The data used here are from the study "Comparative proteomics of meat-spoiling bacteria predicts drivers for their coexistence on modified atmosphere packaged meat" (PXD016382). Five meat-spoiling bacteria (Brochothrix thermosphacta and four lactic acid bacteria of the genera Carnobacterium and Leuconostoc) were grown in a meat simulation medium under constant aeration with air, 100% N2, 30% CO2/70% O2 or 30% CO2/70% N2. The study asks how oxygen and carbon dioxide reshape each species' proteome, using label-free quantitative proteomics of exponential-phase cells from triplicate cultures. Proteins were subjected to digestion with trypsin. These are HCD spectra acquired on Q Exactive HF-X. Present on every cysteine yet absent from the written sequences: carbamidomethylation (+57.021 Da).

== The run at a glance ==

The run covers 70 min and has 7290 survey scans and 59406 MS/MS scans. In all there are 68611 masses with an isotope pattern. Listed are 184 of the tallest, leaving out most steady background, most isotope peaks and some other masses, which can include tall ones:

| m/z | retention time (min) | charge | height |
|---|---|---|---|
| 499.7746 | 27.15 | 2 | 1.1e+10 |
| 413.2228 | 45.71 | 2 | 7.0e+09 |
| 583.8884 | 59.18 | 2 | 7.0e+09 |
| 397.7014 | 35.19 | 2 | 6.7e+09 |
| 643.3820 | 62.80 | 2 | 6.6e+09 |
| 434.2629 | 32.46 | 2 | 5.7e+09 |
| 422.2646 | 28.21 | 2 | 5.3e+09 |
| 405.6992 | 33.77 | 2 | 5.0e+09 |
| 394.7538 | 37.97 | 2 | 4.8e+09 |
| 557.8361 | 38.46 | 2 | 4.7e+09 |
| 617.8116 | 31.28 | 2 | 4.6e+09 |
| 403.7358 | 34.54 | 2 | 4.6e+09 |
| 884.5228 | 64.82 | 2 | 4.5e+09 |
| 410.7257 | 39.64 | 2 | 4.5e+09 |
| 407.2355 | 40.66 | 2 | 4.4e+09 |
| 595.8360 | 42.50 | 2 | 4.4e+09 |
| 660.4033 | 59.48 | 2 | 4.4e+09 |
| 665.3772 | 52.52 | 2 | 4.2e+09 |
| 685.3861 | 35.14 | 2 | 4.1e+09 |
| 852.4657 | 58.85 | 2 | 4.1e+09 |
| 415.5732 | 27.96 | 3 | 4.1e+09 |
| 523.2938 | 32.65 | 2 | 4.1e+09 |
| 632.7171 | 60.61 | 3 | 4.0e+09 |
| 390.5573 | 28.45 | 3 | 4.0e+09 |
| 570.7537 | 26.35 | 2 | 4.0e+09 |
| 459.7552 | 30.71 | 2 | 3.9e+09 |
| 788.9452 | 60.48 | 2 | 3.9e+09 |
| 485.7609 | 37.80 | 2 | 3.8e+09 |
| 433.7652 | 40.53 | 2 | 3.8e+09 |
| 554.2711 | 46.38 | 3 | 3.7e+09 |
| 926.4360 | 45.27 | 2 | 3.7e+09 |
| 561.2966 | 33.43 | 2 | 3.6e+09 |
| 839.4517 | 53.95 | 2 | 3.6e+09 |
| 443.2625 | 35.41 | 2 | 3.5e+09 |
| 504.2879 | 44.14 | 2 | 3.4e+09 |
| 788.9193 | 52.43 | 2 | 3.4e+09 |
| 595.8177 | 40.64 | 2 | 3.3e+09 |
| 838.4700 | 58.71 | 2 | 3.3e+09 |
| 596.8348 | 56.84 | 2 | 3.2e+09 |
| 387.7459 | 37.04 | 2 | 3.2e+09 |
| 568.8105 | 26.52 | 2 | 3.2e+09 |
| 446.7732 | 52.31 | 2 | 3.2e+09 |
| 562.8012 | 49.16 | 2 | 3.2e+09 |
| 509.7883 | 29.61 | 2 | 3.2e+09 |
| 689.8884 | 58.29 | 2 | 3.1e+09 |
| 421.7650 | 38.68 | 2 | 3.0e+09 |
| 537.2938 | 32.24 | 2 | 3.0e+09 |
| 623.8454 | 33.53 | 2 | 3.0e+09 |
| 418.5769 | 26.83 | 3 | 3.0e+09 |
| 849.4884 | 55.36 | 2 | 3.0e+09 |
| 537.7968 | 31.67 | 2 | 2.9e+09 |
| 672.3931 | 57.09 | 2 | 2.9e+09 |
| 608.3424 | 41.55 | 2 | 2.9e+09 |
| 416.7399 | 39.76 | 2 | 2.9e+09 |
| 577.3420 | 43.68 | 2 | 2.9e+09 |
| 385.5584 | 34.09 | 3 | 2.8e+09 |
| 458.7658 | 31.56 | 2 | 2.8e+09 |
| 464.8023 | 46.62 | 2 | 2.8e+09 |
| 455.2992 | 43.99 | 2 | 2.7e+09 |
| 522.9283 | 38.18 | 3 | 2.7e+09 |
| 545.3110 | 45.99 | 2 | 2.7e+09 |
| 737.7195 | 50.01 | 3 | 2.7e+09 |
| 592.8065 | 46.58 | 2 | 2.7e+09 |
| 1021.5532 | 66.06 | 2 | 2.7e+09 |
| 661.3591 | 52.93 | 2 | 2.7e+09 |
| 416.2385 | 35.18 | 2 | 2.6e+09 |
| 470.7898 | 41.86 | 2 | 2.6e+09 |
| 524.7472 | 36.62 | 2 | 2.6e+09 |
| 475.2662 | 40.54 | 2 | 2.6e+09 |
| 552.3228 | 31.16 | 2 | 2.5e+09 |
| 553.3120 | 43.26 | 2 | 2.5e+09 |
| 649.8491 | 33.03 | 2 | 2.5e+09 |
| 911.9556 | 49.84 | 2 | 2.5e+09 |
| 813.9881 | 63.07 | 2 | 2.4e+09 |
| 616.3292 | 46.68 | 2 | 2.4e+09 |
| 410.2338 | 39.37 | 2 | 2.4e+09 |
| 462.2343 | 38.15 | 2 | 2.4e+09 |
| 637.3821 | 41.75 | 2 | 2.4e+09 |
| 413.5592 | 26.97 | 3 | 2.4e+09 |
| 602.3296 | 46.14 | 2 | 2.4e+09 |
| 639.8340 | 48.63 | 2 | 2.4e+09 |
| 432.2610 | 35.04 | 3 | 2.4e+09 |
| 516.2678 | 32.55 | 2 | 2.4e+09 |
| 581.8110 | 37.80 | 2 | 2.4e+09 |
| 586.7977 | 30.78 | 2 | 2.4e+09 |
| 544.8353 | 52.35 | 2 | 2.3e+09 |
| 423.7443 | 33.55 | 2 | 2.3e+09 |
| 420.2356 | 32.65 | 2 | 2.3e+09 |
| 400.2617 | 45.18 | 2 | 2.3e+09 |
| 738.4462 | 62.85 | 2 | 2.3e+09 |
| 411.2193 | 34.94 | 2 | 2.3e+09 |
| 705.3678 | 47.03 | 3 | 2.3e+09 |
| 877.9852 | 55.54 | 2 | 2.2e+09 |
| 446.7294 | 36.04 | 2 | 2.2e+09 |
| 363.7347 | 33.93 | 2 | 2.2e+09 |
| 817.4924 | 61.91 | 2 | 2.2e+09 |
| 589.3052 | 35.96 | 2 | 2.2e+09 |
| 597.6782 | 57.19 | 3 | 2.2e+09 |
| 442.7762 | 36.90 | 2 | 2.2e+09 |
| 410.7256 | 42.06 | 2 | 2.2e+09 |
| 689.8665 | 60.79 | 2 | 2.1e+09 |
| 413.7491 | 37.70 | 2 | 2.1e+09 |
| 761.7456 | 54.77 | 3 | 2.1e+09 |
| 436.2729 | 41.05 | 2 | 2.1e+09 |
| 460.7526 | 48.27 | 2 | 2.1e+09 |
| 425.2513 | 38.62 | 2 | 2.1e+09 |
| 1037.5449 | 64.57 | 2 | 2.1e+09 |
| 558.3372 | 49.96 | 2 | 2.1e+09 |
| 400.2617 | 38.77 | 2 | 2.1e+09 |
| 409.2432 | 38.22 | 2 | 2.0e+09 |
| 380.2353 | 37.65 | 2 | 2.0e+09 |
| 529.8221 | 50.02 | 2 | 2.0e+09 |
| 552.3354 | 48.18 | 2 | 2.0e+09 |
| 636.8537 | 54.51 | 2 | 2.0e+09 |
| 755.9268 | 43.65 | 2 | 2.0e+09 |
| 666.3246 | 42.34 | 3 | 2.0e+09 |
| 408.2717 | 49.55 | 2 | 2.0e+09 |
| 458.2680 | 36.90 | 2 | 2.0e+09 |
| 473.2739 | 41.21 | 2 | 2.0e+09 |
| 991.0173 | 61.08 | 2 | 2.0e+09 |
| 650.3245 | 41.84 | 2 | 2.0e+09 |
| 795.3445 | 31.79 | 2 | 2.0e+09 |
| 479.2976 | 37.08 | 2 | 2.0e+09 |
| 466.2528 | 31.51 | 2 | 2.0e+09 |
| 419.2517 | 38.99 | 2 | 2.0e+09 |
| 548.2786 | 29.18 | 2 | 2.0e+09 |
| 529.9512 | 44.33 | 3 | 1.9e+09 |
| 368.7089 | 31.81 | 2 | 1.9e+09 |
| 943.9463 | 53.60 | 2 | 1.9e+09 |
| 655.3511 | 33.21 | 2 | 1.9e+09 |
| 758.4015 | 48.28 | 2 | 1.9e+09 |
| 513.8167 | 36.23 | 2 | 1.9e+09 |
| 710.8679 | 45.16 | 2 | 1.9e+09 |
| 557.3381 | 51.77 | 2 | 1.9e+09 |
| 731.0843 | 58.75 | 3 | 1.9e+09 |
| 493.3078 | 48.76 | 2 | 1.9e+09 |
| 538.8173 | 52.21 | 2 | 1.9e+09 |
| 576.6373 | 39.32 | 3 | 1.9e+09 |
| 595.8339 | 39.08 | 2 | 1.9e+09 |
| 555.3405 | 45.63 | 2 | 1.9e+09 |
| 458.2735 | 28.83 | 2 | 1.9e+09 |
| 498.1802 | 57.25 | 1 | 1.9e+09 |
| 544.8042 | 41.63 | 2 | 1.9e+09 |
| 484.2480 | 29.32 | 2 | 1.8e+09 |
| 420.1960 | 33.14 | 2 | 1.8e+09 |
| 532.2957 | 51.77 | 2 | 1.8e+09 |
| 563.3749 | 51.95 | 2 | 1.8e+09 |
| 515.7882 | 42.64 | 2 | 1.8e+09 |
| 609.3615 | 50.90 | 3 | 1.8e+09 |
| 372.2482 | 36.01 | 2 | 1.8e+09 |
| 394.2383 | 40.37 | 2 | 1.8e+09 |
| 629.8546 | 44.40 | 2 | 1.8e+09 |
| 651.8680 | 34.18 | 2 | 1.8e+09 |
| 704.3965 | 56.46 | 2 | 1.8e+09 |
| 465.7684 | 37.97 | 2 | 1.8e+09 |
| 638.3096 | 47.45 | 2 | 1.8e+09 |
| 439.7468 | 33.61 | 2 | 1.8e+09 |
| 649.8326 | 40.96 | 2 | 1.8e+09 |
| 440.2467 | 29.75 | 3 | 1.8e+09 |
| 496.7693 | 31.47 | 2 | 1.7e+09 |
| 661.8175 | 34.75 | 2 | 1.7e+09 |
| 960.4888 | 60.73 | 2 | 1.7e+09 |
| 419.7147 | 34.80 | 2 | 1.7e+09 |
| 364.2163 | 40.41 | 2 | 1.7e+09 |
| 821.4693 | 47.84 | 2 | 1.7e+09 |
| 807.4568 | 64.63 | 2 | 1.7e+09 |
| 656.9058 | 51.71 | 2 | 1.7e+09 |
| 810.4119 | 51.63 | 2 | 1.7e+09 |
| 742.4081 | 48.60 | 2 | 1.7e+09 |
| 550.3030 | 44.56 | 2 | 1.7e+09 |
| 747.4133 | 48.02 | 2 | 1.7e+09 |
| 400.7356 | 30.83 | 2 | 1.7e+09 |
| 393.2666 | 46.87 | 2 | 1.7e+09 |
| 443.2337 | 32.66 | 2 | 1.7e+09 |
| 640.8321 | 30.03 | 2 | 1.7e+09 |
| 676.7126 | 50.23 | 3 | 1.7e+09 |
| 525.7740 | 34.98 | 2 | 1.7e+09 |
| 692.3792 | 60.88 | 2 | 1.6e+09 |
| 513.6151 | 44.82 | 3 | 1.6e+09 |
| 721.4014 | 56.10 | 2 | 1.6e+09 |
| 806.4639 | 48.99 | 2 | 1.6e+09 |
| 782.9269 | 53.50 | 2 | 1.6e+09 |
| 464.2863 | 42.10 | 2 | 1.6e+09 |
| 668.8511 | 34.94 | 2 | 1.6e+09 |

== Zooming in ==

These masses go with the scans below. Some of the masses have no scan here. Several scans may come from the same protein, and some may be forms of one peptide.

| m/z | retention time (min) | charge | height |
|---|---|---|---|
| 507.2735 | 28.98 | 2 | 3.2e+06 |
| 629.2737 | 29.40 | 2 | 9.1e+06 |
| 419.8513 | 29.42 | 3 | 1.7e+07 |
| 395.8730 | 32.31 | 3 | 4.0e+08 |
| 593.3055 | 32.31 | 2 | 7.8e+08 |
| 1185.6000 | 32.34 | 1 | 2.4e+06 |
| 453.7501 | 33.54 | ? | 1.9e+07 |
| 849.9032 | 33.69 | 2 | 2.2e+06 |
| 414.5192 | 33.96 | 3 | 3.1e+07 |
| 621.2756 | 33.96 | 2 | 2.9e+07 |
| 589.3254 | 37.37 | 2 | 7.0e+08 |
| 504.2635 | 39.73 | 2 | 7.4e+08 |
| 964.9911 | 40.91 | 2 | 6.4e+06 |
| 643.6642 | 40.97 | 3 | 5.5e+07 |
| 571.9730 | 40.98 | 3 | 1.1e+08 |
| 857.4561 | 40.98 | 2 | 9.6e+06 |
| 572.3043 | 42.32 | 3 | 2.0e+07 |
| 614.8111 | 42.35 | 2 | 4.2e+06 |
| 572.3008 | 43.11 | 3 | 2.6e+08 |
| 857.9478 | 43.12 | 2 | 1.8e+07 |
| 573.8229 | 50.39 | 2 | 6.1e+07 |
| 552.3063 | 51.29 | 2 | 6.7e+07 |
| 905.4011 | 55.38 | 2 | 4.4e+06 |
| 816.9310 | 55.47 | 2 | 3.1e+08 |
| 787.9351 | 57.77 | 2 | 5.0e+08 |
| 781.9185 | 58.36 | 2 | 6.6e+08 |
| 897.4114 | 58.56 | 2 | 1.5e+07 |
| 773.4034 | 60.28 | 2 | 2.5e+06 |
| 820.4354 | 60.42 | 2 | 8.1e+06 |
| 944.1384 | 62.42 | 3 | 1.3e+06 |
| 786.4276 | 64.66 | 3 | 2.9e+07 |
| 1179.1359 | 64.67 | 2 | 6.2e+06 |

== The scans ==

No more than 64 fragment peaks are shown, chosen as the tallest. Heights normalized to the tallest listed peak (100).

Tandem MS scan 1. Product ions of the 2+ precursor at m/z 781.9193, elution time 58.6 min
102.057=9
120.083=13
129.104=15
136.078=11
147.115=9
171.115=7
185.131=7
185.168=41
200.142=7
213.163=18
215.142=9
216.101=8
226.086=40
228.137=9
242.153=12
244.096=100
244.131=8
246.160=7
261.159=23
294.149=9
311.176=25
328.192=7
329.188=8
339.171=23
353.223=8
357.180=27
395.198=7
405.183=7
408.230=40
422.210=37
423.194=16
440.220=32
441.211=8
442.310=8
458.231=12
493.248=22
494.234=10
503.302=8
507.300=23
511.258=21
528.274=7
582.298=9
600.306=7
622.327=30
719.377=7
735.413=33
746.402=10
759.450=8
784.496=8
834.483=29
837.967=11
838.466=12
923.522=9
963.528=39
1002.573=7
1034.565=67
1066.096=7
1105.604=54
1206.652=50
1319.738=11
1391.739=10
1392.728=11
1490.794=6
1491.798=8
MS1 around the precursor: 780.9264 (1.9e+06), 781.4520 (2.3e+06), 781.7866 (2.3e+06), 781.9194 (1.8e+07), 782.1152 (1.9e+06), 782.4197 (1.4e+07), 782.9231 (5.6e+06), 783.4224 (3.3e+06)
Peptide call: ENLTAAEVIDVFNK
Chance of being right: 99%
Other possibilities: -
Peak identities: 102.057 is a1, 120.083 is Imm-F, 129.104 is y1-H2O, 147.115 is y1, 185.168 is int(VI-CO), 200.142 is int(NL-CO), 213.163 is int(VI), 215.142 is int(LT), 216.101 is a2, 226.086 is b2-H2O, 228.137 is int(NL), 244.096 is b2, 244.131 is y2-NH3, 261.159 is y2, 328.192 is int(VID), 329.188 is a3, 339.171 is b3-H2O, 357.180 is b3, 408.230 is y3, 440.220 is b4-H2O, 458.231 is b4, 507.300 is y4, 511.258 is b5-H2O, 582.298 is b6-H2O, 600.306 is b6, 622.327 is y5, 735.413 is y6, 834.483 is y7, 963.528 is y8, 1034.565 is y9, 1105.604 is y10, 1206.652 is y11, 1319.738 is y12

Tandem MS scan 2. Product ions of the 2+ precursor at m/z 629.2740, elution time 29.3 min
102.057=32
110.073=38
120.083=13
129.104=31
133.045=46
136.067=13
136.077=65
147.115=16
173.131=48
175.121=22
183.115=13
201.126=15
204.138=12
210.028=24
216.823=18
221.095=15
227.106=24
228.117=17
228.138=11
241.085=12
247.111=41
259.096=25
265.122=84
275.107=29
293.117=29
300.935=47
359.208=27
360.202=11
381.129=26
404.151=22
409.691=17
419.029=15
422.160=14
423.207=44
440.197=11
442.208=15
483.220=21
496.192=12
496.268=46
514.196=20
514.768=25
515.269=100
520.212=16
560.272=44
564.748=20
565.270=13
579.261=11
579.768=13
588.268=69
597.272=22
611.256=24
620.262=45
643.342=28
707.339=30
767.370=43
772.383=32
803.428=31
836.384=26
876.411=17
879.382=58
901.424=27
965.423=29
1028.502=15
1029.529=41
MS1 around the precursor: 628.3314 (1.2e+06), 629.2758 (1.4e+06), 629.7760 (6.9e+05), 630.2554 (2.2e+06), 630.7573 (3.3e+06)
Peptide call: EYEEFHTM[Oxidation]R
Chance of being right: 99%
Other possibilities: -
Peak identities: 102.057 is a1, 110.073 is Imm-H, 120.083 is Imm-F, 136.077 is Imm-Y, 175.121 is y1, 265.122 is a2, 275.107 is b2-H2O, 293.117 is b2, 359.208 is y3-CH4SO, 404.151 is b3-H2O, 409.691 is y6-H2O++, 422.160 is b3, 423.207 is y3, 483.220 is y7++, 496.268 is y4-CH4SO, 560.272 is y4, 564.748 is y8++, 597.272 is prec-CH4SO++, 620.262 is prec-H2O++, 643.342 is y5-CH4SO, 707.339 is y5, 772.383 is y6-CH4SO, 836.384 is y6, 901.424 is y7-CH4SO, 965.423 is y7

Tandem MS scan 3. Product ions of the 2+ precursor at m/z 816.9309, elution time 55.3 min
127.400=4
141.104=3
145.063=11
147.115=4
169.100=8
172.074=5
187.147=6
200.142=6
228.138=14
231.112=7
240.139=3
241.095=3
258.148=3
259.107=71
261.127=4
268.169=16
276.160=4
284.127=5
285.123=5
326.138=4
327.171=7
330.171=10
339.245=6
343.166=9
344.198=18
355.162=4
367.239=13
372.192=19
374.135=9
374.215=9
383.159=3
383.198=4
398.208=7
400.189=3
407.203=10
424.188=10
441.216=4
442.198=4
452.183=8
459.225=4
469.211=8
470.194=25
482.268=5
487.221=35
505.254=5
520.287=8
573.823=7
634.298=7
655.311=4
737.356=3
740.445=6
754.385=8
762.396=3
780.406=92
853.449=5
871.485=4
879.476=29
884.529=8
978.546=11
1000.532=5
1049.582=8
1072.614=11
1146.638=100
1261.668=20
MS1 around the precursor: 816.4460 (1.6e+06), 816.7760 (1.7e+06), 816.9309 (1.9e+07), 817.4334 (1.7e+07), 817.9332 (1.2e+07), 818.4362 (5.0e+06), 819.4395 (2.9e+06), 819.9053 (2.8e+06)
Peptide call: SGNLDPAVVPYLMEK
Chance of being right: 99%
Other possibilities: -
Peak identities: 141.104 is int(PA-CO), 145.063 is b2, 147.115 is y1, 169.100 is int(PA), 172.074 is int(GN), 200.142 is int(NL-CO), 228.138 is int(NL), 231.112 is a3, 241.095 is b3-H2O, 258.148 is y2-H2O, 259.107 is b3, 261.127 is int(PY), 268.169 is int(PAV), 276.160 is y2, 284.127 is int(DPA), 343.166 is int(NLD), 344.198 is a4, 355.162 is b4-NH3, 367.239 is int(PAVV), 372.192 is b4, 374.215 is int(PYL), 383.198 is int(DPAV), 400.189 is int(GNLD), 407.203 is y3, 459.225 is a5, 469.211 is b5-H2O, 470.194 is b5-NH3, 487.221 is b5, 505.254 is int(PYLM), 520.287 is y4, 573.823 is y10++, 634.298 is int(PYLME), 655.311 is b7, 737.356 is b8-NH3, 754.385 is b8, 762.396 is y6-H2O, 780.406 is y6, 853.449 is b9, 879.476 is y7, 978.546 is y8, 1049.582 is y9, 1146.638 is y10, 1261.668 is y11

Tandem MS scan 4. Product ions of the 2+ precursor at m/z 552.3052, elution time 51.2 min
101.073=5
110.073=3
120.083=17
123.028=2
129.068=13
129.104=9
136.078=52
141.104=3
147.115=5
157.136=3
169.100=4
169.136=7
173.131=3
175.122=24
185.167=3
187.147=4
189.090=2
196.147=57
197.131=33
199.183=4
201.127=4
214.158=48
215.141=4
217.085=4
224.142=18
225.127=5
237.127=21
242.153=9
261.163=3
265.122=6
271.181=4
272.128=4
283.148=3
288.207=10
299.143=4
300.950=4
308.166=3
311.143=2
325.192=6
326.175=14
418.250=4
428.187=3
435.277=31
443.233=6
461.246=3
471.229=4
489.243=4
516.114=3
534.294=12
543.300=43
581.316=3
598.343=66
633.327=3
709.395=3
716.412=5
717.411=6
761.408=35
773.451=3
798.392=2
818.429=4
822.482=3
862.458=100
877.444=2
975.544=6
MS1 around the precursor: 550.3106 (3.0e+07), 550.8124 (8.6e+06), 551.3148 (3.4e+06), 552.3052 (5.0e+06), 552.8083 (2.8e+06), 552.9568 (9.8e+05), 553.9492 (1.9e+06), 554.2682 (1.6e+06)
Peptide call: QITYYFIR
Chance of being right: 99%
Other possibilities: -
Peak identities: 101.073 is a1, 120.083 is Imm-F, 136.078 is Imm-Y, 175.122 is y1, 187.147 is int(IT-CO), 197.131 is int(IT-H2O), 214.158 is a2, 215.141 is int(IT), 224.142 is b2-H2O, 225.127 is b2-NH3, 237.127 is int(TY-CO), 242.153 is b2, 261.163 is int(FI), 265.122 is int(TY), 271.181 is y2-NH3, 283.148 is int(YF-CO), 288.207 is y2, 311.143 is int(YF), 325.192 is b3-H2O, 326.175 is b3-NH3, 418.250 is y3-NH3, 428.187 is int(TYY), 435.277 is y3, 489.243 is b4-NH3, 543.300 is prec-H2O++, 581.316 is y4-NH3, 598.343 is y4, 761.408 is y5, 798.392 is b6-H2O, 862.458 is y6, 975.544 is y7

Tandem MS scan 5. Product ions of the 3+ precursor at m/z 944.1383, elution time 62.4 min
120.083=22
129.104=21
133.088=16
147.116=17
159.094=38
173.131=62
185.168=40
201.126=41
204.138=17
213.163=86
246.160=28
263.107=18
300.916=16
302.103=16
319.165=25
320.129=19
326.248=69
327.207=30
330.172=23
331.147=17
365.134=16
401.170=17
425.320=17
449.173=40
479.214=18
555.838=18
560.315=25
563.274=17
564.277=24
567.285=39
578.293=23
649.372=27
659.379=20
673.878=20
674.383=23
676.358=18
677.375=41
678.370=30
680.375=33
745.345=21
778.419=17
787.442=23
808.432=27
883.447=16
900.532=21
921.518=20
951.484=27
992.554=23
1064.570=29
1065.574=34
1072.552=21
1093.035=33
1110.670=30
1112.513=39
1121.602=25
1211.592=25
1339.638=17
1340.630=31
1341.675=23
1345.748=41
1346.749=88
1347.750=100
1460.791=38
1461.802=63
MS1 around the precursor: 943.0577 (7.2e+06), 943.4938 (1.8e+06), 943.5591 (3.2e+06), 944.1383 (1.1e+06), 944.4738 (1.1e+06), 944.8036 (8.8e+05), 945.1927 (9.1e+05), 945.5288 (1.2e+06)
Peptide call: TEWNEQGLMQGWGDSPLIQVGIDGAK via the M+1 peak
Chance of being right: 55%
Other possibilities: -
Peak identities: 129.104 is y1-H2O, 147.116 is y1, 159.094 is Imm-W, 201.126 is y2-NH3, 555.838 is y11++, 560.315 is y6, 659.379 is y7, 778.419 is y15++, 787.442 is y8, 900.532 is y9, 1110.670 is y11

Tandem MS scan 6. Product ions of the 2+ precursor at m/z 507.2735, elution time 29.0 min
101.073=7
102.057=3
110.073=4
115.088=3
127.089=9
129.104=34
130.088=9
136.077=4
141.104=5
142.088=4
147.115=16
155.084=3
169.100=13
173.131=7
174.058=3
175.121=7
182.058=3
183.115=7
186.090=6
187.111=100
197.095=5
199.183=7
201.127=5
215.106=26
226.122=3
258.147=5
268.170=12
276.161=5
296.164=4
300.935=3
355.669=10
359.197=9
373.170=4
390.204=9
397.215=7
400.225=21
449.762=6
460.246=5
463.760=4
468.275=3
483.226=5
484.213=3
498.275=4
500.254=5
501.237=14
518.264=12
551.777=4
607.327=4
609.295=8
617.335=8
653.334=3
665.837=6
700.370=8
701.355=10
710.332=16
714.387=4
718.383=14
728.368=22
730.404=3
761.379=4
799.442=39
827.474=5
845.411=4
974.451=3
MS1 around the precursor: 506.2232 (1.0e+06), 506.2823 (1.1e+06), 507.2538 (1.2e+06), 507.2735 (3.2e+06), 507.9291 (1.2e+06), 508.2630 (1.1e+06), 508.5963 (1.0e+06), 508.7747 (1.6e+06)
Peptide call: DVVT[Dehydrated]VQNEK
Chance of being right: 25%
Other possibilities: -
Peak identities: 101.073 is Imm-Q, 102.057 is Imm-E, 129.104 is y1-H2O, 130.088 is y1-NH3, 147.115 is y1, 183.115 is int(VT[Dehydrated]), 187.111 is a2, 197.095 is b2-H2O, 215.106 is b2, 258.147 is y2-H2O, 276.161 is y2, 296.164 is b3-H2O, 390.204 is y3, 397.215 is b4, 400.225 is y7++, 449.762 is y8++, 500.254 is y4-H2O, 501.237 is y4-NH3, 518.264 is y4, 617.335 is y5, 700.370 is y6, 799.442 is y7

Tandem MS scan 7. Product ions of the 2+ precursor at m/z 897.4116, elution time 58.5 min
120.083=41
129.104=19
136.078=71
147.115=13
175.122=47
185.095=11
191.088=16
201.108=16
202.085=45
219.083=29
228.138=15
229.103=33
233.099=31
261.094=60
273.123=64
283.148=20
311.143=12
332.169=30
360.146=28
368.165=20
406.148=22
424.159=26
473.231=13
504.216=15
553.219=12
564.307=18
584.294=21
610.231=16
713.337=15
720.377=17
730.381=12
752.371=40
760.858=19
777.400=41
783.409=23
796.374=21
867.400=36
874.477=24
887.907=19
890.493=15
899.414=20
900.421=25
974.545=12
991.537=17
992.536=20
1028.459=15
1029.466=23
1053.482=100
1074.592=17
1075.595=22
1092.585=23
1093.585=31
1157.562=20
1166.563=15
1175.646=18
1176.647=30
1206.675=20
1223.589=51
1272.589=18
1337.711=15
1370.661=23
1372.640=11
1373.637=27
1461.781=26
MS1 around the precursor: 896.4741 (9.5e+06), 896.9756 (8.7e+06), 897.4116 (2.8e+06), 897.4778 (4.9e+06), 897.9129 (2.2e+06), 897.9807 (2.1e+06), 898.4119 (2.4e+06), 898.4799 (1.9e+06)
Peptide call: EMYFGIWDGMSSTAAK
Chance of being right: 99%
Other possibilities: -
Peak identities: 120.083 is Imm-F, 129.104 is y1-H2O, 136.078 is Imm-Y, 147.115 is y1, 233.099 is a2, 261.094 is b2, 368.165 is int(YFG), 406.148 is b3-H2O, 424.159 is b3, 553.219 is b4-H2O, 564.307 is y6, 752.371 is y8, 867.400 is y9, 1053.482 is y10, 1166.563 is y11, 1223.589 is y12, 1370.661 is y13
Another precursor seems to contribute: M[Oxidation]ALGDLTTVTEDLQIR, 2+, precursor 896.47. Ions: 175.122 is y1, 219.083 is b2, 332.169 is b3, 504.216 is b5, 874.477 is y7, 1074.592 is y9, 1175.646 is y10

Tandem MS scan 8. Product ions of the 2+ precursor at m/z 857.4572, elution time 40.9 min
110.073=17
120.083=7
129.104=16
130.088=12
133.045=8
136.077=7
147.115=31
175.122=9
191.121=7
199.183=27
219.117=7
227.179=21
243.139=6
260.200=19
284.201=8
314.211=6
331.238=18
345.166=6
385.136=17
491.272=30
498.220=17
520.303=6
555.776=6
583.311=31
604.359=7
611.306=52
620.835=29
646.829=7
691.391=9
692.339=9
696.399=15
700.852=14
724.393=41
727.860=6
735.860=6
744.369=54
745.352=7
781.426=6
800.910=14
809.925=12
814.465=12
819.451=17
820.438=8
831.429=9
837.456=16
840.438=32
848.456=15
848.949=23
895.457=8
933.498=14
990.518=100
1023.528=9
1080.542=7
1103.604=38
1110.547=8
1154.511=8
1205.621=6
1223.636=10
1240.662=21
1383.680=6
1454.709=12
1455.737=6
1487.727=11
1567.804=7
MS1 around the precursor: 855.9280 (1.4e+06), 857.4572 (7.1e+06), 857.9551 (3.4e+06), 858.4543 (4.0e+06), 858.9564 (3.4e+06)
Peptide call: IISCHIGNGASICAIK
Chance of being right: 99%
Other possibilities: -
Peak identities: 110.073 is Imm-H, 129.104 is y1-H2O, 130.088 is y1-NH3, 133.045 is Imm-C(cam), 147.115 is y1, 199.183 is a2, 227.179 is b2, 260.200 is y2, 314.211 is b3, 331.238 is y3, 345.166 is int(ICA), 385.136 is int(SCH), 491.272 is y4, 498.220 is int(ISCH), 555.776 is b11++, 583.311 is a5, 604.359 is y5, 611.306 is b5, 620.835 is y12++, 691.391 is y6, 692.339 is b13++, 696.399 is a6, 700.852 is y13++, 724.393 is b6, 727.860 is b14++, 735.860 is y14-NH3++, 744.369 is y14++, 800.910 is y15++, 819.451 is y8, 848.456 is prec-H2O++, 848.949 is prec-NH3++, 895.457 is b8, 933.498 is y9, 990.518 is y10, 1023.528 is b10, 1103.604 is y11, 1110.547 is b11, 1205.621 is b12-H2O, 1223.636 is b12, 1240.662 is y12, 1383.680 is b13, 1454.709 is b14, 1487.727 is y14, 1567.804 is b15

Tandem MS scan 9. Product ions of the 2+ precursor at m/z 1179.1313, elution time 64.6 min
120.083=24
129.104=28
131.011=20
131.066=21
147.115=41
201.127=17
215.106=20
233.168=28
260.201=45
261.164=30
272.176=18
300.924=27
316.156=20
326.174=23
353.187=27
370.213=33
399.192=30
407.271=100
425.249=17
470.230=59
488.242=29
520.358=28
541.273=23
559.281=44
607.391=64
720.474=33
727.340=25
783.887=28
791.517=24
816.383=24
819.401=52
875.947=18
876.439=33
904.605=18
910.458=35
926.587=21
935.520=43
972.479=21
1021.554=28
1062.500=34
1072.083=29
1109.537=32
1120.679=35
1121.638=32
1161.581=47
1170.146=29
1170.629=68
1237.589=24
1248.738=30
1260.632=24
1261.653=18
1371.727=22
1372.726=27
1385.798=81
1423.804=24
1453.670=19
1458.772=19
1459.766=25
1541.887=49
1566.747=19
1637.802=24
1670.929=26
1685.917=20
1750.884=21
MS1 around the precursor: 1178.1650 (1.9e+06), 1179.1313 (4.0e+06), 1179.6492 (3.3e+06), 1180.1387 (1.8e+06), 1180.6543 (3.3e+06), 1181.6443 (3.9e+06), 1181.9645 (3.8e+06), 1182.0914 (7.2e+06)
Peptide call: DVTTAAQEGVHQSELALSIFIK
Chance of being right: 90%
Other possibilities: -
Peak identities: 120.083 is Imm-F, 129.104 is y1-H2O, 147.115 is y1, 201.127 is int(VT), 215.106 is b2, 233.168 is int(IF-CO), 260.201 is y2, 261.164 is int(IF), 316.156 is b3, 399.192 is b4-H2O, 407.271 is y3, 470.230 is b5-H2O, 488.242 is b5, 520.358 is y4, 541.273 is b6-H2O, 559.281 is b6, 607.391 is y5, 720.474 is y6, 727.340 is b14++, 783.887 is b15++, 791.517 is y7, 816.383 is b8, 819.401 is b16++, 875.947 is b17++, 904.605 is y8, 910.458 is b18-H2O++, 935.520 is y17++, 972.479 is b10, 1021.554 is y19++, 1072.083 is y20++, 1109.537 is b11, 1120.679 is y10, 1170.146 is prec-H2O++, 1170.629 is prec-NH3++, 1237.589 is b12, 1248.738 is y11, 1385.798 is y12, 1453.670 is b14, 1541.887 is y14, 1566.747 is b15, 1637.802 is b16, 1670.929 is y15, 1750.884 is b17

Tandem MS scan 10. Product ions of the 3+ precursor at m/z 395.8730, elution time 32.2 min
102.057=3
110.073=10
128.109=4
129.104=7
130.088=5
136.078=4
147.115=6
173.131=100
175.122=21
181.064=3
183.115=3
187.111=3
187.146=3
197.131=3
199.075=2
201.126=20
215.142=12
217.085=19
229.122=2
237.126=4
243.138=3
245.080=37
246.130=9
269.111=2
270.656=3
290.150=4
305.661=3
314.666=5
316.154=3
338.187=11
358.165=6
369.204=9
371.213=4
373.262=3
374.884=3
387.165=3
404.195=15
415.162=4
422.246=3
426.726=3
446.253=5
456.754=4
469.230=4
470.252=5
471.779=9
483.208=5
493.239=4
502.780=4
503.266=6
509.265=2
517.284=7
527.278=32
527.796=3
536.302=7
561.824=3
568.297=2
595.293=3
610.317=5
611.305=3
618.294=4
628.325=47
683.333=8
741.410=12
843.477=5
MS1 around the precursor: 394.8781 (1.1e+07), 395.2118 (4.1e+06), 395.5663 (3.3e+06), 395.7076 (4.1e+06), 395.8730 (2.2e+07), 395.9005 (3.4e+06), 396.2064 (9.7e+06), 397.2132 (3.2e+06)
Peptide call: SLDEITGTGHR
Chance of being right: 99%
Other possibilities: -
Peak identities: 102.057 is Imm-E, 110.073 is Imm-H, 173.131 is a2, 175.122 is y1, 183.115 is b2-H2O, 187.146 is int(IT-CO), 197.131 is int(IT-H2O), 201.126 is b2, 215.142 is int(IT), 217.085 is int(DE-CO), 229.122 is int(LD), 243.138 is int(EI), 245.080 is int(DE), 305.661 is y6-H2O++, 314.666 is y6++, 316.154 is b3, 358.165 is int(LDE), 369.204 is y3, 426.726 is y8-H2O++, 470.252 is y4, 509.265 is y5-H2O, 527.278 is y5, 610.317 is y6-H2O, 628.325 is y6, 741.410 is y7
Another precursor seems to contribute: TVHMVDVNDR, 3+, precursor 395.87. Ions: 290.150 is y2, 338.187 is b3, 404.195 is y3, 469.230 is b4, 503.266 is y4, 568.297 is b5, 618.294 is y5

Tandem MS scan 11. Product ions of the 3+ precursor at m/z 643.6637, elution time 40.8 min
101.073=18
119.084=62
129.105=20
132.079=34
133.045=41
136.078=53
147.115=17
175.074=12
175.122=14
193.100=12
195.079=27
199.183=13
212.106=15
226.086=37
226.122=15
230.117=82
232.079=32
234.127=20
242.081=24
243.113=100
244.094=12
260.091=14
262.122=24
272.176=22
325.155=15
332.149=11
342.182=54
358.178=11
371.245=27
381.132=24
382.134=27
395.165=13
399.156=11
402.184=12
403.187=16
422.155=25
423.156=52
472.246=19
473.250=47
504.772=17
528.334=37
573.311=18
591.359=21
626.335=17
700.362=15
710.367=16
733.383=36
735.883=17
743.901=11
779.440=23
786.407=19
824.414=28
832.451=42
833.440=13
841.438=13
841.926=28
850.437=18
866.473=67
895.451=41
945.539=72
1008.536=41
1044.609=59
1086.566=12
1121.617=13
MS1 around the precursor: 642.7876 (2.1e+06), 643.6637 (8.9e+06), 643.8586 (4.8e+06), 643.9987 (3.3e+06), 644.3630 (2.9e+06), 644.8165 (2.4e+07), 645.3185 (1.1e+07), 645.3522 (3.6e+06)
Peptide call: TQQTADYILANHSDVPR
Chance of being right: 99%
Other possibilities: -
Peak identities: 101.073 is Imm-Q, 136.078 is Imm-Y, 175.122 is y1, 212.106 is b2-H2O, 230.117 is b2, 272.176 is y2, 358.178 is b3, 371.245 is y3, 504.772 is y9++, 573.311 is y5, 700.362 is y12++, 710.367 is y6, 735.883 is y13++, 786.407 is y14++, 824.414 is y7, 841.438 is y15-H2O++, 841.926 is y15-NH3++, 850.437 is y15++, 895.451 is y8, 1008.536 is y9, 1121.617 is y10
Another precursor seems to contribute: NQVLVNETELK, 2+, precursor 643.86. Ions: 147.115 is y1, 243.113 is b2, 342.182 is b3, 733.383 is y6, 832.451 is y7, 945.539 is y8, 1044.609 is y9

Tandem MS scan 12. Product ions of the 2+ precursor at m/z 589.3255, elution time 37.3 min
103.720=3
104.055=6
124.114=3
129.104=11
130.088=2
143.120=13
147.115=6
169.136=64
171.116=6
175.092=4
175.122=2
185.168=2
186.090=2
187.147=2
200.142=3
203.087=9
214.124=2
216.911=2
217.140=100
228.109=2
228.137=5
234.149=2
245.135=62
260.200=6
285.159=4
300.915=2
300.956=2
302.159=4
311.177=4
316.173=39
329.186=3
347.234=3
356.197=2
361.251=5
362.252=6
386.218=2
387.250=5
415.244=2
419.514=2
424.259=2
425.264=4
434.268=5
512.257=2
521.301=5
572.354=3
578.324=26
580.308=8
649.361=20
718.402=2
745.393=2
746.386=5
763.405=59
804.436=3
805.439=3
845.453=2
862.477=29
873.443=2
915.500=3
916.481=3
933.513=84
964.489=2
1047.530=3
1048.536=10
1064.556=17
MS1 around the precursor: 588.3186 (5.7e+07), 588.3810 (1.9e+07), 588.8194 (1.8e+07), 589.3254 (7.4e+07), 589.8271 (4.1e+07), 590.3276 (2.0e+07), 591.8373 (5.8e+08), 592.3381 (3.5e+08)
Peptide call: IMAVNAGSSSLK
Chance of being right: 99%
Other possibilities: -
Peak identities: 104.055 is Imm-M, 129.104 is y1-H2O, 130.088 is y1-NH3, 143.120 is int(AV-CO), 147.115 is y1, 171.116 is int(AV), 175.092 is int(MA-CO), 186.090 is int(NA), 203.087 is int(MA), 214.124 is int(VN), 217.140 is a2, 245.135 is b2, 260.200 is y2, 285.159 is int(AVN), 302.159 is int(MAV), 316.173 is b3, 347.234 is y3, 356.197 is int(AVNA), 387.250 is a4, 415.244 is b4, 434.268 is y4, 512.257 is b5-NH3, 521.301 is y5, 578.324 is y6, 649.361 is y7, 745.393 is y8-H2O, 746.386 is y8-NH3, 763.405 is y8, 845.453 is y9-NH3, 862.477 is y9, 915.500 is y10-H2O, 916.481 is y10-NH3, 933.513 is y10, 1047.530 is y11-NH3, 1064.556 is y11

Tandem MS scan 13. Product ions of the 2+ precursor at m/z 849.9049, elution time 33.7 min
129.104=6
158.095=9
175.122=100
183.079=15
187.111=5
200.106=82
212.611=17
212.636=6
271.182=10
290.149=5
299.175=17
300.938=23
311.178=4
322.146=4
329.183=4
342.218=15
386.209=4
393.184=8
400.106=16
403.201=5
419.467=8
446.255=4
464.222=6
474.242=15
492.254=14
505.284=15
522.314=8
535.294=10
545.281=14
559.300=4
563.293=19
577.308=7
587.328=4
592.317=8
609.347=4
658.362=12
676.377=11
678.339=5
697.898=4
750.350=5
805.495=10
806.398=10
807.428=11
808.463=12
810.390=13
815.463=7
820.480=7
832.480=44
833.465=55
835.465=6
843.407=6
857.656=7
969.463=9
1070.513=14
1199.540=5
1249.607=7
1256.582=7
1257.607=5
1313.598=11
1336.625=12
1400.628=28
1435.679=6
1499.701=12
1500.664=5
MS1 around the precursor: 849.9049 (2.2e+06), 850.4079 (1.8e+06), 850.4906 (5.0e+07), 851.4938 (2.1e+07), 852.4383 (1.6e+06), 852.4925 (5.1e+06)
Peptide call: AQVSGGETYQQM[Oxidation]LDR
Chance of being right: 99%
Other possibilities: -
Peak identities: 158.095 is y1-NH3, 175.122 is y1, 183.079 is b2-NH3, 187.111 is int(VS), 200.106 is b2, 271.182 is a3, 290.149 is y2, 299.175 is b3, 386.209 is b4, 393.184 is int(TYQ), 678.339 is y5, 750.350 is y13++, 806.398 is y6, 969.463 is y7, 1070.513 is y8, 1199.540 is y9, 1256.582 is y10, 1313.598 is y11, 1336.625 is y12-CH4SO, 1400.628 is y12, 1499.701 is y13

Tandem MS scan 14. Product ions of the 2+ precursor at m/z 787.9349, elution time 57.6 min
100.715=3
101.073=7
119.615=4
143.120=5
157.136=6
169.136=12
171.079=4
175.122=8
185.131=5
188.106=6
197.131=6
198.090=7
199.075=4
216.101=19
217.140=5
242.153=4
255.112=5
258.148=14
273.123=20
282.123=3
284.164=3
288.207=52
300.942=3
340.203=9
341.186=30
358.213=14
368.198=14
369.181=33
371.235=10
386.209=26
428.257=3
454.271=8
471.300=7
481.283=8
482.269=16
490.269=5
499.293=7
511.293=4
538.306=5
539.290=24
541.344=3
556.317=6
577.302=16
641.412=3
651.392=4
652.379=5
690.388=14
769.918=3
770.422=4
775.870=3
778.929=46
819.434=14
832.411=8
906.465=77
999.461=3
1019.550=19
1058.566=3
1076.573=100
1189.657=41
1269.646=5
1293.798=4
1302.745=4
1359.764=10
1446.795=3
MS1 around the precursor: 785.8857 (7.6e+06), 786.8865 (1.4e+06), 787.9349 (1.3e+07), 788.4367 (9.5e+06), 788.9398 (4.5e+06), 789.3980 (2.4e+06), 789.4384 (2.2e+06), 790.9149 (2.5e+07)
Peptide call: QSGLLGISELSSDLR
Chance of being right: 99%
Other possibilities: -
Peak identities: 101.073 is a1, 175.122 is y1, 188.106 is a2, 198.090 is b2-H2O, 199.075 is b2-NH3, 216.101 is b2, 255.112 is b3-H2O, 258.148 is int(SGL), 273.123 is b3, 288.207 is y2, 358.213 is a4, 368.198 is b4-H2O, 369.181 is b4-NH3, 371.235 is int(SGLL), 386.209 is b4, 471.300 is a5, 481.283 is b5-H2O, 482.269 is b5-NH3, 490.269 is y4, 499.293 is b5, 538.306 is b6-H2O, 539.290 is b6-NH3, 556.317 is b6, 577.302 is y5, 651.392 is b7-H2O, 652.379 is b7-NH3, 690.388 is y6, 778.929 is prec-H2O++, 819.434 is y7, 906.465 is y8, 1019.550 is y9, 1058.566 is y10-H2O, 1076.573 is y10, 1189.657 is y11, 1269.646 is b13-H2O, 1302.745 is y12, 1359.764 is y13, 1446.795 is y14

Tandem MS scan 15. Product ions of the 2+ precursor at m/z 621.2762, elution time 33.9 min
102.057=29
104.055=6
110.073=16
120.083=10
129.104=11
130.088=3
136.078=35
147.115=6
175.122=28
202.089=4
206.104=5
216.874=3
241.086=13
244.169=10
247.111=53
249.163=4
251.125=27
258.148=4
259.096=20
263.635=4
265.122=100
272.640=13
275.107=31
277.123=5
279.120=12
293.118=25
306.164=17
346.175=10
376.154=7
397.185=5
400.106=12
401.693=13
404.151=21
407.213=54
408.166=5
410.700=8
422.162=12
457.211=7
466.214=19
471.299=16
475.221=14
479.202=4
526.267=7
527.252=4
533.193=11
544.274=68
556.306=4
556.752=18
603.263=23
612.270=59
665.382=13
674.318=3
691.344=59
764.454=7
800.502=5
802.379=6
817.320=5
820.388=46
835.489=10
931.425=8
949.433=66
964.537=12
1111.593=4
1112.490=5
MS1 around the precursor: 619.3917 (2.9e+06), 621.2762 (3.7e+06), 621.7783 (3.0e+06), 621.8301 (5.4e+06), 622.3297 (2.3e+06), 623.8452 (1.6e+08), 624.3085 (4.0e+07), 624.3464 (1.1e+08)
Relative to scan 2, this peptide measures about 16.00 Da lighter. Recurring here: scan 2's b2, b3 and y1. Shifted by that mass: that scan's y3 to 407.213, y4 to 544.274, y5 to 691.344, y6 to 820.388, y7 to 949.433.
Peptide call: EYEEFHTMR
Chance of being right: 99%
Other possibilities: -
Peak identities: 102.057 is a1, 104.055 is Imm-M, 110.073 is Imm-H, 120.083 is Imm-F, 136.078 is Imm-Y, 175.122 is y1, 241.086 is int(EE-H2O), 259.096 is int(EE), 263.635 is y4-H2O++, 265.122 is a2, 272.640 is y4++, 275.107 is b2-H2O, 277.123 is int(EF), 293.118 is b2, 306.164 is y2, 346.175 is y5++, 401.693 is y6-H2O++, 404.151 is b3-H2O, 407.213 is y3, 410.700 is y6++, 422.162 is b3, 466.214 is y7-H2O++, 475.221 is y7++, 526.267 is y4-H2O, 527.252 is y4-NH3, 533.193 is b4-H2O, 544.274 is y4, 556.752 is y8++, 612.270 is prec-H2O++, 674.318 is y5-NH3, 691.344 is y5, 802.379 is y6-H2O, 817.320 is b6-H2O, 820.388 is y6, 931.425 is y7-H2O, 949.433 is y7, 1112.490 is y8

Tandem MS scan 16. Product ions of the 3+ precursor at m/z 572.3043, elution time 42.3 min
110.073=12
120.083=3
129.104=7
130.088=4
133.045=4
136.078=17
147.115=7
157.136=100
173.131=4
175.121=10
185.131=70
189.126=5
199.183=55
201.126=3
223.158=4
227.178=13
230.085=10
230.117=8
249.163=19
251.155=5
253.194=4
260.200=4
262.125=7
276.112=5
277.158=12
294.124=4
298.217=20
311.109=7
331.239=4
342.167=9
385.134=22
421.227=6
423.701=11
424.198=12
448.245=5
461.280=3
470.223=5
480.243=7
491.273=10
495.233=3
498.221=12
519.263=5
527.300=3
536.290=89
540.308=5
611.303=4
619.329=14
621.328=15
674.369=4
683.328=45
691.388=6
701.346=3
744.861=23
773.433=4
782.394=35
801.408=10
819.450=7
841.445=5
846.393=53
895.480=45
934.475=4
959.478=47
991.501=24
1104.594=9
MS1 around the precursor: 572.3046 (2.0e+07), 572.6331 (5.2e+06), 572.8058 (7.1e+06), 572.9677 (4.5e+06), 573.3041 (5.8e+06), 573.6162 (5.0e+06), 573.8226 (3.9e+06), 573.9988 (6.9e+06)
Compared with scan 8, the neutral mass is about 0.99 Da heavier. Shared peaks include scan 8's b2, b5, y1, y2, y3, y4, y6 and y8. Moved by the same mass, divided by the ion's charge: scan 8's y9 to 934.475, y10 to 991.501, y11 to 1104.594, y12++ to 621.328, y13++ to 701.346.
Peptide call: IISCHIGN[Deamidated]GASICAIK
Chance of being right: 95%
Other possibilities: -
Peak identities: 110.073 is Imm-H, 129.104 is y1-H2O, 130.088 is y1-NH3, 133.045 is Imm-C(cam), 147.115 is y1, 199.183 is a2, 227.178 is b2, 260.200 is y2, 331.239 is y3, 385.134 is int(SCH), 491.273 is y4, 498.221 is int(ISCH), 611.303 is b5, 621.328 is y12++, 674.369 is y6-NH3, 691.388 is y6, 701.346 is y13++, 744.861 is y14++, 801.408 is y15++, 819.450 is y8, 934.475 is y9, 991.501 is y10, 1104.594 is y11

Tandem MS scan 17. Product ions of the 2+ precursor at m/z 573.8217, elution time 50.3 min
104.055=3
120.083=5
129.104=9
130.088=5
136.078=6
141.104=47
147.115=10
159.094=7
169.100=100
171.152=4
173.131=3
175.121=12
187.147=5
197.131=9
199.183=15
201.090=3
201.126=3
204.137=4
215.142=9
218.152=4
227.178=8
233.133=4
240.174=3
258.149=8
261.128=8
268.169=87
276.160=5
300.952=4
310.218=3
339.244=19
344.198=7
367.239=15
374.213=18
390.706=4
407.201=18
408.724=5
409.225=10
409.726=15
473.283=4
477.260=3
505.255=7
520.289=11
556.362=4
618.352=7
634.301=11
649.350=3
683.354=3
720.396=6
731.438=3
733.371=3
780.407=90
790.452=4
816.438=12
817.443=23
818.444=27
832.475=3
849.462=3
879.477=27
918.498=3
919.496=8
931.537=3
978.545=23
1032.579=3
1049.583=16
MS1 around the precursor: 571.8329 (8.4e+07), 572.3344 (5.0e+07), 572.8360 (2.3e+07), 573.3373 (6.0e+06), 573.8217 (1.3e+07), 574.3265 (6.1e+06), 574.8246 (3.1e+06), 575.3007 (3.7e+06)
Against scan 3, this peptide measures about 486.22 Da lighter. Shared peaks include that scan's y1, y2, y3, y4, y6, y7, y8 and y9. Shifted by that mass: scan 3's b8 to 268.169 (b3 here), b9 to 367.239 (b4 here).
Peptide call: PAVVPYLMEK
Chance of being right: 99%
Other possibilities: -
Peak identities: 104.055 is Imm-M, 129.104 is y1-H2O, 130.088 is y1-NH3, 136.078 is Imm-Y, 141.104 is a2, 147.115 is y1, 169.100 is b2, 197.131 is int(VP), 233.133 is int(PY-CO), 240.174 is a3, 258.149 is y2-H2O, 261.128 is int(PY), 268.169 is b3, 276.160 is y2, 339.244 is a4, 367.239 is b4, 374.213 is int(PYL), 390.706 is y6++, 407.201 is y3, 473.283 is int(VPYL), 505.255 is int(PYLM), 520.289 is y4, 634.301 is int(PYLME), 683.354 is y5, 780.407 is y6, 879.477 is y7, 978.545 is y8, 1049.583 is y9

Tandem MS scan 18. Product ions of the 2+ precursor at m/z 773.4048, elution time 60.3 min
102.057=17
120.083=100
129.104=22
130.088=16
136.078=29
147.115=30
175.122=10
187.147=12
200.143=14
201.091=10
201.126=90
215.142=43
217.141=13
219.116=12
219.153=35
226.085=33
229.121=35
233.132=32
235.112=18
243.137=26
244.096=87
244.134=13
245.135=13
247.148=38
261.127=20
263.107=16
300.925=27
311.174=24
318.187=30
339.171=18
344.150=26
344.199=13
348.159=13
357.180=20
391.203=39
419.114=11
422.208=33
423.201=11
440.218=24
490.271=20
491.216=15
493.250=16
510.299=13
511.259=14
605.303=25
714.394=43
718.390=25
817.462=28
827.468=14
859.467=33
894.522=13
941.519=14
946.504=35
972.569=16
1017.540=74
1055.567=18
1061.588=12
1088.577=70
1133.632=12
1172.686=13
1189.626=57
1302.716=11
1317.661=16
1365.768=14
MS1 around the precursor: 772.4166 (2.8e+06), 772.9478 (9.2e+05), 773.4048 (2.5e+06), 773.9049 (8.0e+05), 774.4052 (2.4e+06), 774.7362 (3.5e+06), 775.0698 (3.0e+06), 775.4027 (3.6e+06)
Compared with scan 1, this peptide measures about 17.03 Da lighter. The peaks in common include that scan's b2, b3 and y1. Shifted by that mass: that scan's y2 to 244.134, y3 to 391.203, y4 to 490.271, y5 to 605.303, y6 to 718.390.
Peptide call: ENLTAAEVIDVFN[Ammonia-loss]K
Chance of being right: 75%
Other possibilities: -
Peak identities: 102.057 is a1, 120.083 is Imm-F, 129.104 is y1-H2O, 130.088 is y1-NH3, 147.115 is y1, 187.147 is int(LT-CO), 201.091 is int(AE), 201.126 is int(EV-CO), 215.142 is int(LT), 219.153 is int(VF-CO), 226.085 is b2-H2O, 229.121 is int(EV), 244.096 is b2, 244.134 is y2, 247.148 is int(VF), 339.171 is b3-H2O, 357.180 is b3, 391.203 is y3, 440.218 is b4-H2O, 490.271 is y4, 511.259 is b5-H2O, 605.303 is y5, 718.390 is y6, 817.462 is y7, 946.504 is y8, 1017.540 is y9, 1088.577 is y10, 1189.626 is y11, 1302.716 is y12

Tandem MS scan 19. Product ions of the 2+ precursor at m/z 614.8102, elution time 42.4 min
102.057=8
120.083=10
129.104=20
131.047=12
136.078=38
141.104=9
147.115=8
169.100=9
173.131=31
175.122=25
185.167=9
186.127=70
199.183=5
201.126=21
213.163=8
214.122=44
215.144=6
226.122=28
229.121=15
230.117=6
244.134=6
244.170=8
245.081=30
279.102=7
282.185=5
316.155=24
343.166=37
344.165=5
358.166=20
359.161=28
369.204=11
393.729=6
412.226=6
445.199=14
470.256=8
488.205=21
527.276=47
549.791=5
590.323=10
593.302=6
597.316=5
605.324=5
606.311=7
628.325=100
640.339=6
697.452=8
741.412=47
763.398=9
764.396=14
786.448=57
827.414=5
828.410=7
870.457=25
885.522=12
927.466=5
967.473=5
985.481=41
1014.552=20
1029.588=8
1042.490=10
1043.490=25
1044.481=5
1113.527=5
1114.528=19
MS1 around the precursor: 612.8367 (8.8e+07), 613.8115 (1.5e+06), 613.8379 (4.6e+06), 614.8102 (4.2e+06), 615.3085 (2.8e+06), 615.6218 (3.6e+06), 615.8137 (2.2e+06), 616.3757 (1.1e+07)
Against scan 10, the neutral mass is about 43.01 Da heavier. Shared peaks include scan 10's y1, y3, y4, y5, y6 and y7. Shifted by that mass: that scan's b2 to 244.134, b3 to 359.161.
Peptide call: [Carbamyl]-SLDEITGTGHR
Chance of being right: 90%
Other possibilities: -
Peak identities: 102.057 is Imm-E, 131.047 is b1, 175.122 is y1, 226.122 is b2-H2O, 244.134 is b2, 358.166 is int(LDE), 359.161 is b3, 369.204 is y3, 470.256 is y4, 488.205 is b4, 527.276 is y5, 549.791 is y10++, 628.325 is y6, 741.412 is y7, 870.457 is y8, 967.473 is y9-H2O, 985.481 is y9

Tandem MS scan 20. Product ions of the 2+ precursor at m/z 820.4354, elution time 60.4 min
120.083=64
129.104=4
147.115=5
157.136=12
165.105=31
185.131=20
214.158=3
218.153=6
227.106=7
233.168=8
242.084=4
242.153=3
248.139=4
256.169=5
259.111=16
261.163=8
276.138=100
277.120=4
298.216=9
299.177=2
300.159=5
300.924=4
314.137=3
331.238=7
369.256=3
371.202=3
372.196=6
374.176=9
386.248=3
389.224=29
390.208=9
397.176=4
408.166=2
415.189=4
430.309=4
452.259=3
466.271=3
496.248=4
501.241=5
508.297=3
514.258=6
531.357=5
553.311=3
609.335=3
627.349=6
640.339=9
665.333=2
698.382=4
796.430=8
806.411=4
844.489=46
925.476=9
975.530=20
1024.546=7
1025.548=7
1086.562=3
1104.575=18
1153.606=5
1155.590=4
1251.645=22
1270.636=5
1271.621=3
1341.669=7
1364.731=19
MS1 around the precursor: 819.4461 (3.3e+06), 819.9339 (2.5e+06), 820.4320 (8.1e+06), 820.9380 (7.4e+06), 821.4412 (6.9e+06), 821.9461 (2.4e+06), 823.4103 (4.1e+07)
Peptide call: FQLFEMPSETVLAK
Chance of being right: 99%
Other possibilities: -
Peak identities: 120.083 is Imm-F, 129.104 is y1-H2O, 147.115 is y1, 214.158 is int(QL-CO), 218.153 is y2, 233.168 is int(LF-CO), 242.153 is int(QL), 248.139 is a2, 259.111 is b2-NH3, 261.163 is int(LF), 276.138 is b2, 277.120 is int(FE), 314.137 is int(PSE), 331.238 is y3, 372.196 is b3-NH3, 389.224 is b3, 390.208 is int(LFE), 408.166 is int(FEM), 415.189 is int(PSET), 430.309 is y4, 514.258 is int(PSETV), 531.357 is y5, 665.333 is b5, 844.489 is y8, 975.530 is y9, 1086.562 is y10-H2O, 1104.575 is y10, 1251.645 is y11, 1364.731 is y12
Another precursor seems to contribute: ALIANMVEGVSTGFTK, 2+, precursor 819.44. Ions: 185.131 is b2, 298.216 is b3, 369.256 is b4, 452.259 is y4, 640.339 is y6, 796.430 is y8, 925.476 is y9, 1024.546 is y10, 1155.590 is y11

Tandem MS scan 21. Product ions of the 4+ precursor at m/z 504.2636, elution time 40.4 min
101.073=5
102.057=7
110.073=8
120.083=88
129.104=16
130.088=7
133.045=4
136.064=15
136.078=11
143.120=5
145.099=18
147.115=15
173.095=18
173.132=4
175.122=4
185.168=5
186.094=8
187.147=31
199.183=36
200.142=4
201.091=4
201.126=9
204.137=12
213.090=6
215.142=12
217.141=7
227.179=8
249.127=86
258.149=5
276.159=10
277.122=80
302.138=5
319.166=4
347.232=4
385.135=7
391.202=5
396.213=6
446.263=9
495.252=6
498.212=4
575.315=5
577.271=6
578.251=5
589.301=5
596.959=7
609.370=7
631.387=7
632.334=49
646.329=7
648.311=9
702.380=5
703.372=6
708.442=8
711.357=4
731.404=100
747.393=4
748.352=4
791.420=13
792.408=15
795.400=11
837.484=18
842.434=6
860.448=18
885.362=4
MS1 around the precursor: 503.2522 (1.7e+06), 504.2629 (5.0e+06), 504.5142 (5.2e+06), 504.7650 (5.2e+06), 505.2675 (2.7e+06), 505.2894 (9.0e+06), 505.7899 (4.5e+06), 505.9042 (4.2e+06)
Peptide call: IISCHIGNGASICAIKDGK
Chance of being right: 90%
Other possibilities: -
Peak identities: 110.073 is Imm-H, 129.104 is y1-H2O, 130.088 is y1-NH3, 133.045 is Imm-C(cam), 147.115 is y1, 199.183 is a2, 204.137 is y2, 227.179 is b2, 302.138 is y3-NH3, 319.166 is y3, 396.213 is y7++, 631.387 is y6, 702.380 is y14++, 791.420 is y7
Another precursor seems to contribute: FEVGEGIEK, 2+, precursor 504.26. Ions: 276.159 is y2, 277.122 is b2, 575.315 is y5, 632.334 is y6, 731.404 is y7, 860.448 is y8

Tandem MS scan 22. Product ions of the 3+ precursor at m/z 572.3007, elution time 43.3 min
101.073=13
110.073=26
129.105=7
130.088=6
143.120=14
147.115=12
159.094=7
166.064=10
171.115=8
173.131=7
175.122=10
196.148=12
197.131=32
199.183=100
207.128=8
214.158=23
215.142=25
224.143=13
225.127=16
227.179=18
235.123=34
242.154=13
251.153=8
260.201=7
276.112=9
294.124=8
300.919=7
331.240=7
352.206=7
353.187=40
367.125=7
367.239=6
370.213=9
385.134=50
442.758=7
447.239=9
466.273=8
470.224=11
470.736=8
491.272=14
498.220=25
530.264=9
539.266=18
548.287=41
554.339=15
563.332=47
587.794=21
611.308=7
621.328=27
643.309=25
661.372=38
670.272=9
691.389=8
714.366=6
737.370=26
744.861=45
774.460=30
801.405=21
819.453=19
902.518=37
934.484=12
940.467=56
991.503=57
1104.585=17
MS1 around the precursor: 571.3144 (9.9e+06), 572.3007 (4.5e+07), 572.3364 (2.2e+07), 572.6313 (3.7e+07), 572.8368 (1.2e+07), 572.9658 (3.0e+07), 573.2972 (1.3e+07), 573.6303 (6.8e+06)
The same precursor as scan 16. The peaks in common include scan 16's y6, y8, y9, y10, y11, y12++, y14++ and y15++.
Peptide call: IISCHIGN[Deamidated]GASICAIK
Chance of being right: 99%
Other possibilities: -
Peak identities: 110.073 is Imm-H, 129.105 is y1-H2O, 130.088 is y1-NH3, 147.115 is y1, 199.183 is a2, 227.179 is b2, 260.201 is y2, 331.240 is y3, 367.125 is int(SCH-H2O), 385.134 is int(SCH), 491.272 is y4, 498.220 is int(ISCH), 611.308 is b5, 621.328 is y12++, 691.389 is y6, 744.861 is y14++, 801.405 is y15++, 819.453 is y8, 934.484 is y9, 991.503 is y10, 1104.585 is y11

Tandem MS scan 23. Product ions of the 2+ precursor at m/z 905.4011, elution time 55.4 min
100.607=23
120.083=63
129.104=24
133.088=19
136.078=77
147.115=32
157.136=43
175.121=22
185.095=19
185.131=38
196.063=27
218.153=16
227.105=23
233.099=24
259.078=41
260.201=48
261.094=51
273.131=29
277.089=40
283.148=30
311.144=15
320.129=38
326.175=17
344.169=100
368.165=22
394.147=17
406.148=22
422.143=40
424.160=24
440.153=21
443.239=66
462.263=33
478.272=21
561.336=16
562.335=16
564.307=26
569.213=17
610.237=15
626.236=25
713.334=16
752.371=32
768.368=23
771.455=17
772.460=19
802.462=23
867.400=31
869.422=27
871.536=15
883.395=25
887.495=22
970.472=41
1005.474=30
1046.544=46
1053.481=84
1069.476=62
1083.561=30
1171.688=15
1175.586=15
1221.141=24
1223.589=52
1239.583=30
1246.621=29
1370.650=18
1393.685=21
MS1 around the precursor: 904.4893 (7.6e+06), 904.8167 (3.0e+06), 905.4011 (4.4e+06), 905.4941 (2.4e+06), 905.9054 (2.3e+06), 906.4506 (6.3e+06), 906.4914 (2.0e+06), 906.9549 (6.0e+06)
Relative to scan 7, this peptide measures about 15.98 Da heavier. The peaks in common include that scan's y1, y6, y8, y9, y10, y12 and y13.
Peptide call: EM[Oxidation]YFGIWDGMSSTAAK
Chance of being right: 90%
Other possibilities: -
Peak identities: 120.083 is Imm-F, 129.104 is y1-H2O, 136.078 is Imm-Y, 147.115 is y1, 218.153 is y2, 259.078 is b2-H2O, 277.089 is b2, 368.165 is int(YFG), 422.143 is b3-H2O, 440.153 is b3, 564.307 is y6, 569.213 is b4-H2O, 626.236 is b5-H2O, 752.371 is y8, 867.400 is y9, 1053.481 is y10, 1223.589 is y12, 1370.650 is y13

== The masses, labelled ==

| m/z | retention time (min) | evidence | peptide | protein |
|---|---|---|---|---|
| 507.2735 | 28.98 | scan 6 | DVVT[Dehydrated]VQNEK (only a guess) | ackA, if the peptide is right |
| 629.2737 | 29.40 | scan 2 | EYEEFHTM[Oxidation]R | Putative phosphoglycerate mutase (A0A2X0Q2N4) |
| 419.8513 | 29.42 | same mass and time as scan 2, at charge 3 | EYEEFHTM[Oxidation]R | Putative phosphoglycerate mutase (A0A2X0Q2N4) |
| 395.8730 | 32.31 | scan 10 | SLDEITGTGHR | ackA |
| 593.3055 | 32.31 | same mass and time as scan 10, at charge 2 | SLDEITGTGHR | ackA |
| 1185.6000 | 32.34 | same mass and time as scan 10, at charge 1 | SLDEITGTGHR | ackA |
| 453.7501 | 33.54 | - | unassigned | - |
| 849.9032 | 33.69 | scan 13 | AQVSGGETYQQM[Oxidation]LDR | Putative phosphoglycerate mutase (A0A2X0Q2N4) |
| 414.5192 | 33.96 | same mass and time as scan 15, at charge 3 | EYEEFHTMR | Putative phosphoglycerate mutase (A0A2X0Q2N4) |
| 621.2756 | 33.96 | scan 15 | EYEEFHTMR | Putative phosphoglycerate mutase (A0A2X0Q2N4) |
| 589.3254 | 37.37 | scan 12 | IMAVNAGSSSLK | ackA |
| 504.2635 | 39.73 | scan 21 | IISCHIGNGASICAIKDGK | ackA |
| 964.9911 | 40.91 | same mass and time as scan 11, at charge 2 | TQQTADYILANHSDVPR | Putative phosphoglycerate mutase (A0A2X0Q2N4) |
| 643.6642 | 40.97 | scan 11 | TQQTADYILANHSDVPR | Putative phosphoglycerate mutase (A0A2X0Q2N4) |
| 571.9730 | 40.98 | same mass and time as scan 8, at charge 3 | IISCHIGNGASICAIK | ackA |
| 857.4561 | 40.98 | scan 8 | IISCHIGNGASICAIK | ackA |
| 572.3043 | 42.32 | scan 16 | IISCHIGN[Deamidated]GASICAIK | ackA |
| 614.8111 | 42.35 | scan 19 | [Carbamyl]-SLDEITGTGHR | ackA |
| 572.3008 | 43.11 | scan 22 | IISCHIGN[Deamidated]GASICAIK | ackA |
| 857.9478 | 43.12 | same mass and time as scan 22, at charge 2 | IISCHIGN[Deamidated]GASICAIK | ackA |
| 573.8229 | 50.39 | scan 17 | PAVVPYLMEK | ackA |
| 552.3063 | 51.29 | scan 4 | QITYYFIR | Putative phosphoglycerate mutase (A0A2X0Q2N4) |
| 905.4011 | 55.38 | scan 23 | EM[Oxidation]YFGIWDGMSSTAAK | Putative phosphoglycerate mutase (A0A2X0Q2N4) |
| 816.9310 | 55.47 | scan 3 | SGNLDPAVVPYLMEK | ackA |
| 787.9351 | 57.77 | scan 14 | QSGLLGISELSSDLR | ackA |
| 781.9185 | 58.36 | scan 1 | ENLTAAEVIDVFNK | ackA |
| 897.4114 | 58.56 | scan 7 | EMYFGIWDGMSSTAAK | Putative phosphoglycerate mutase (A0A2X0Q2N4) |
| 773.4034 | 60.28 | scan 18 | ENLTAAEVIDVFN[Ammonia-loss]K (uncertain) | ackA, if the peptide is right |
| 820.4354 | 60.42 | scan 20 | FQLFEMPSETVLAK | ackA |
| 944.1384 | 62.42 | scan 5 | TEWNEQGLMQGWGDSPLIQVGIDGAK via the M+1 peak (uncertain) | Putative phosphoglycerate mutase (A0A2X0Q2N4), if the peptide is right |
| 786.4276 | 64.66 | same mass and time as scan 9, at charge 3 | DVTTAAQEGVHQSELALSIFIK | ackA |
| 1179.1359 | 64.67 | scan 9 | DVTTAAQEGVHQSELALSIFIK | ackA |

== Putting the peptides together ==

- Scans 1, 3, 8, 9, 10, 12, 14, 16, 17, 19, 20, 21 and 22: 10 peptides of Acetate kinase (ackA, A0A1D2LLN0). These scans cover residues 4-29, 80-90, 203-221 and 241-306 of its 401 residues. Scans 6 and 18 may belong here too.
- Scans 2, 4, 7, 11, 13, 15 and 23: 5 peptides of Putative phosphoglycerate mutase (BTBSAS_60053, A0A2X0Q2N4). These scans cover residues 4-11, 62-78, 86-110 and 118-132 of its 212 residues. Scan 5 may belong here too.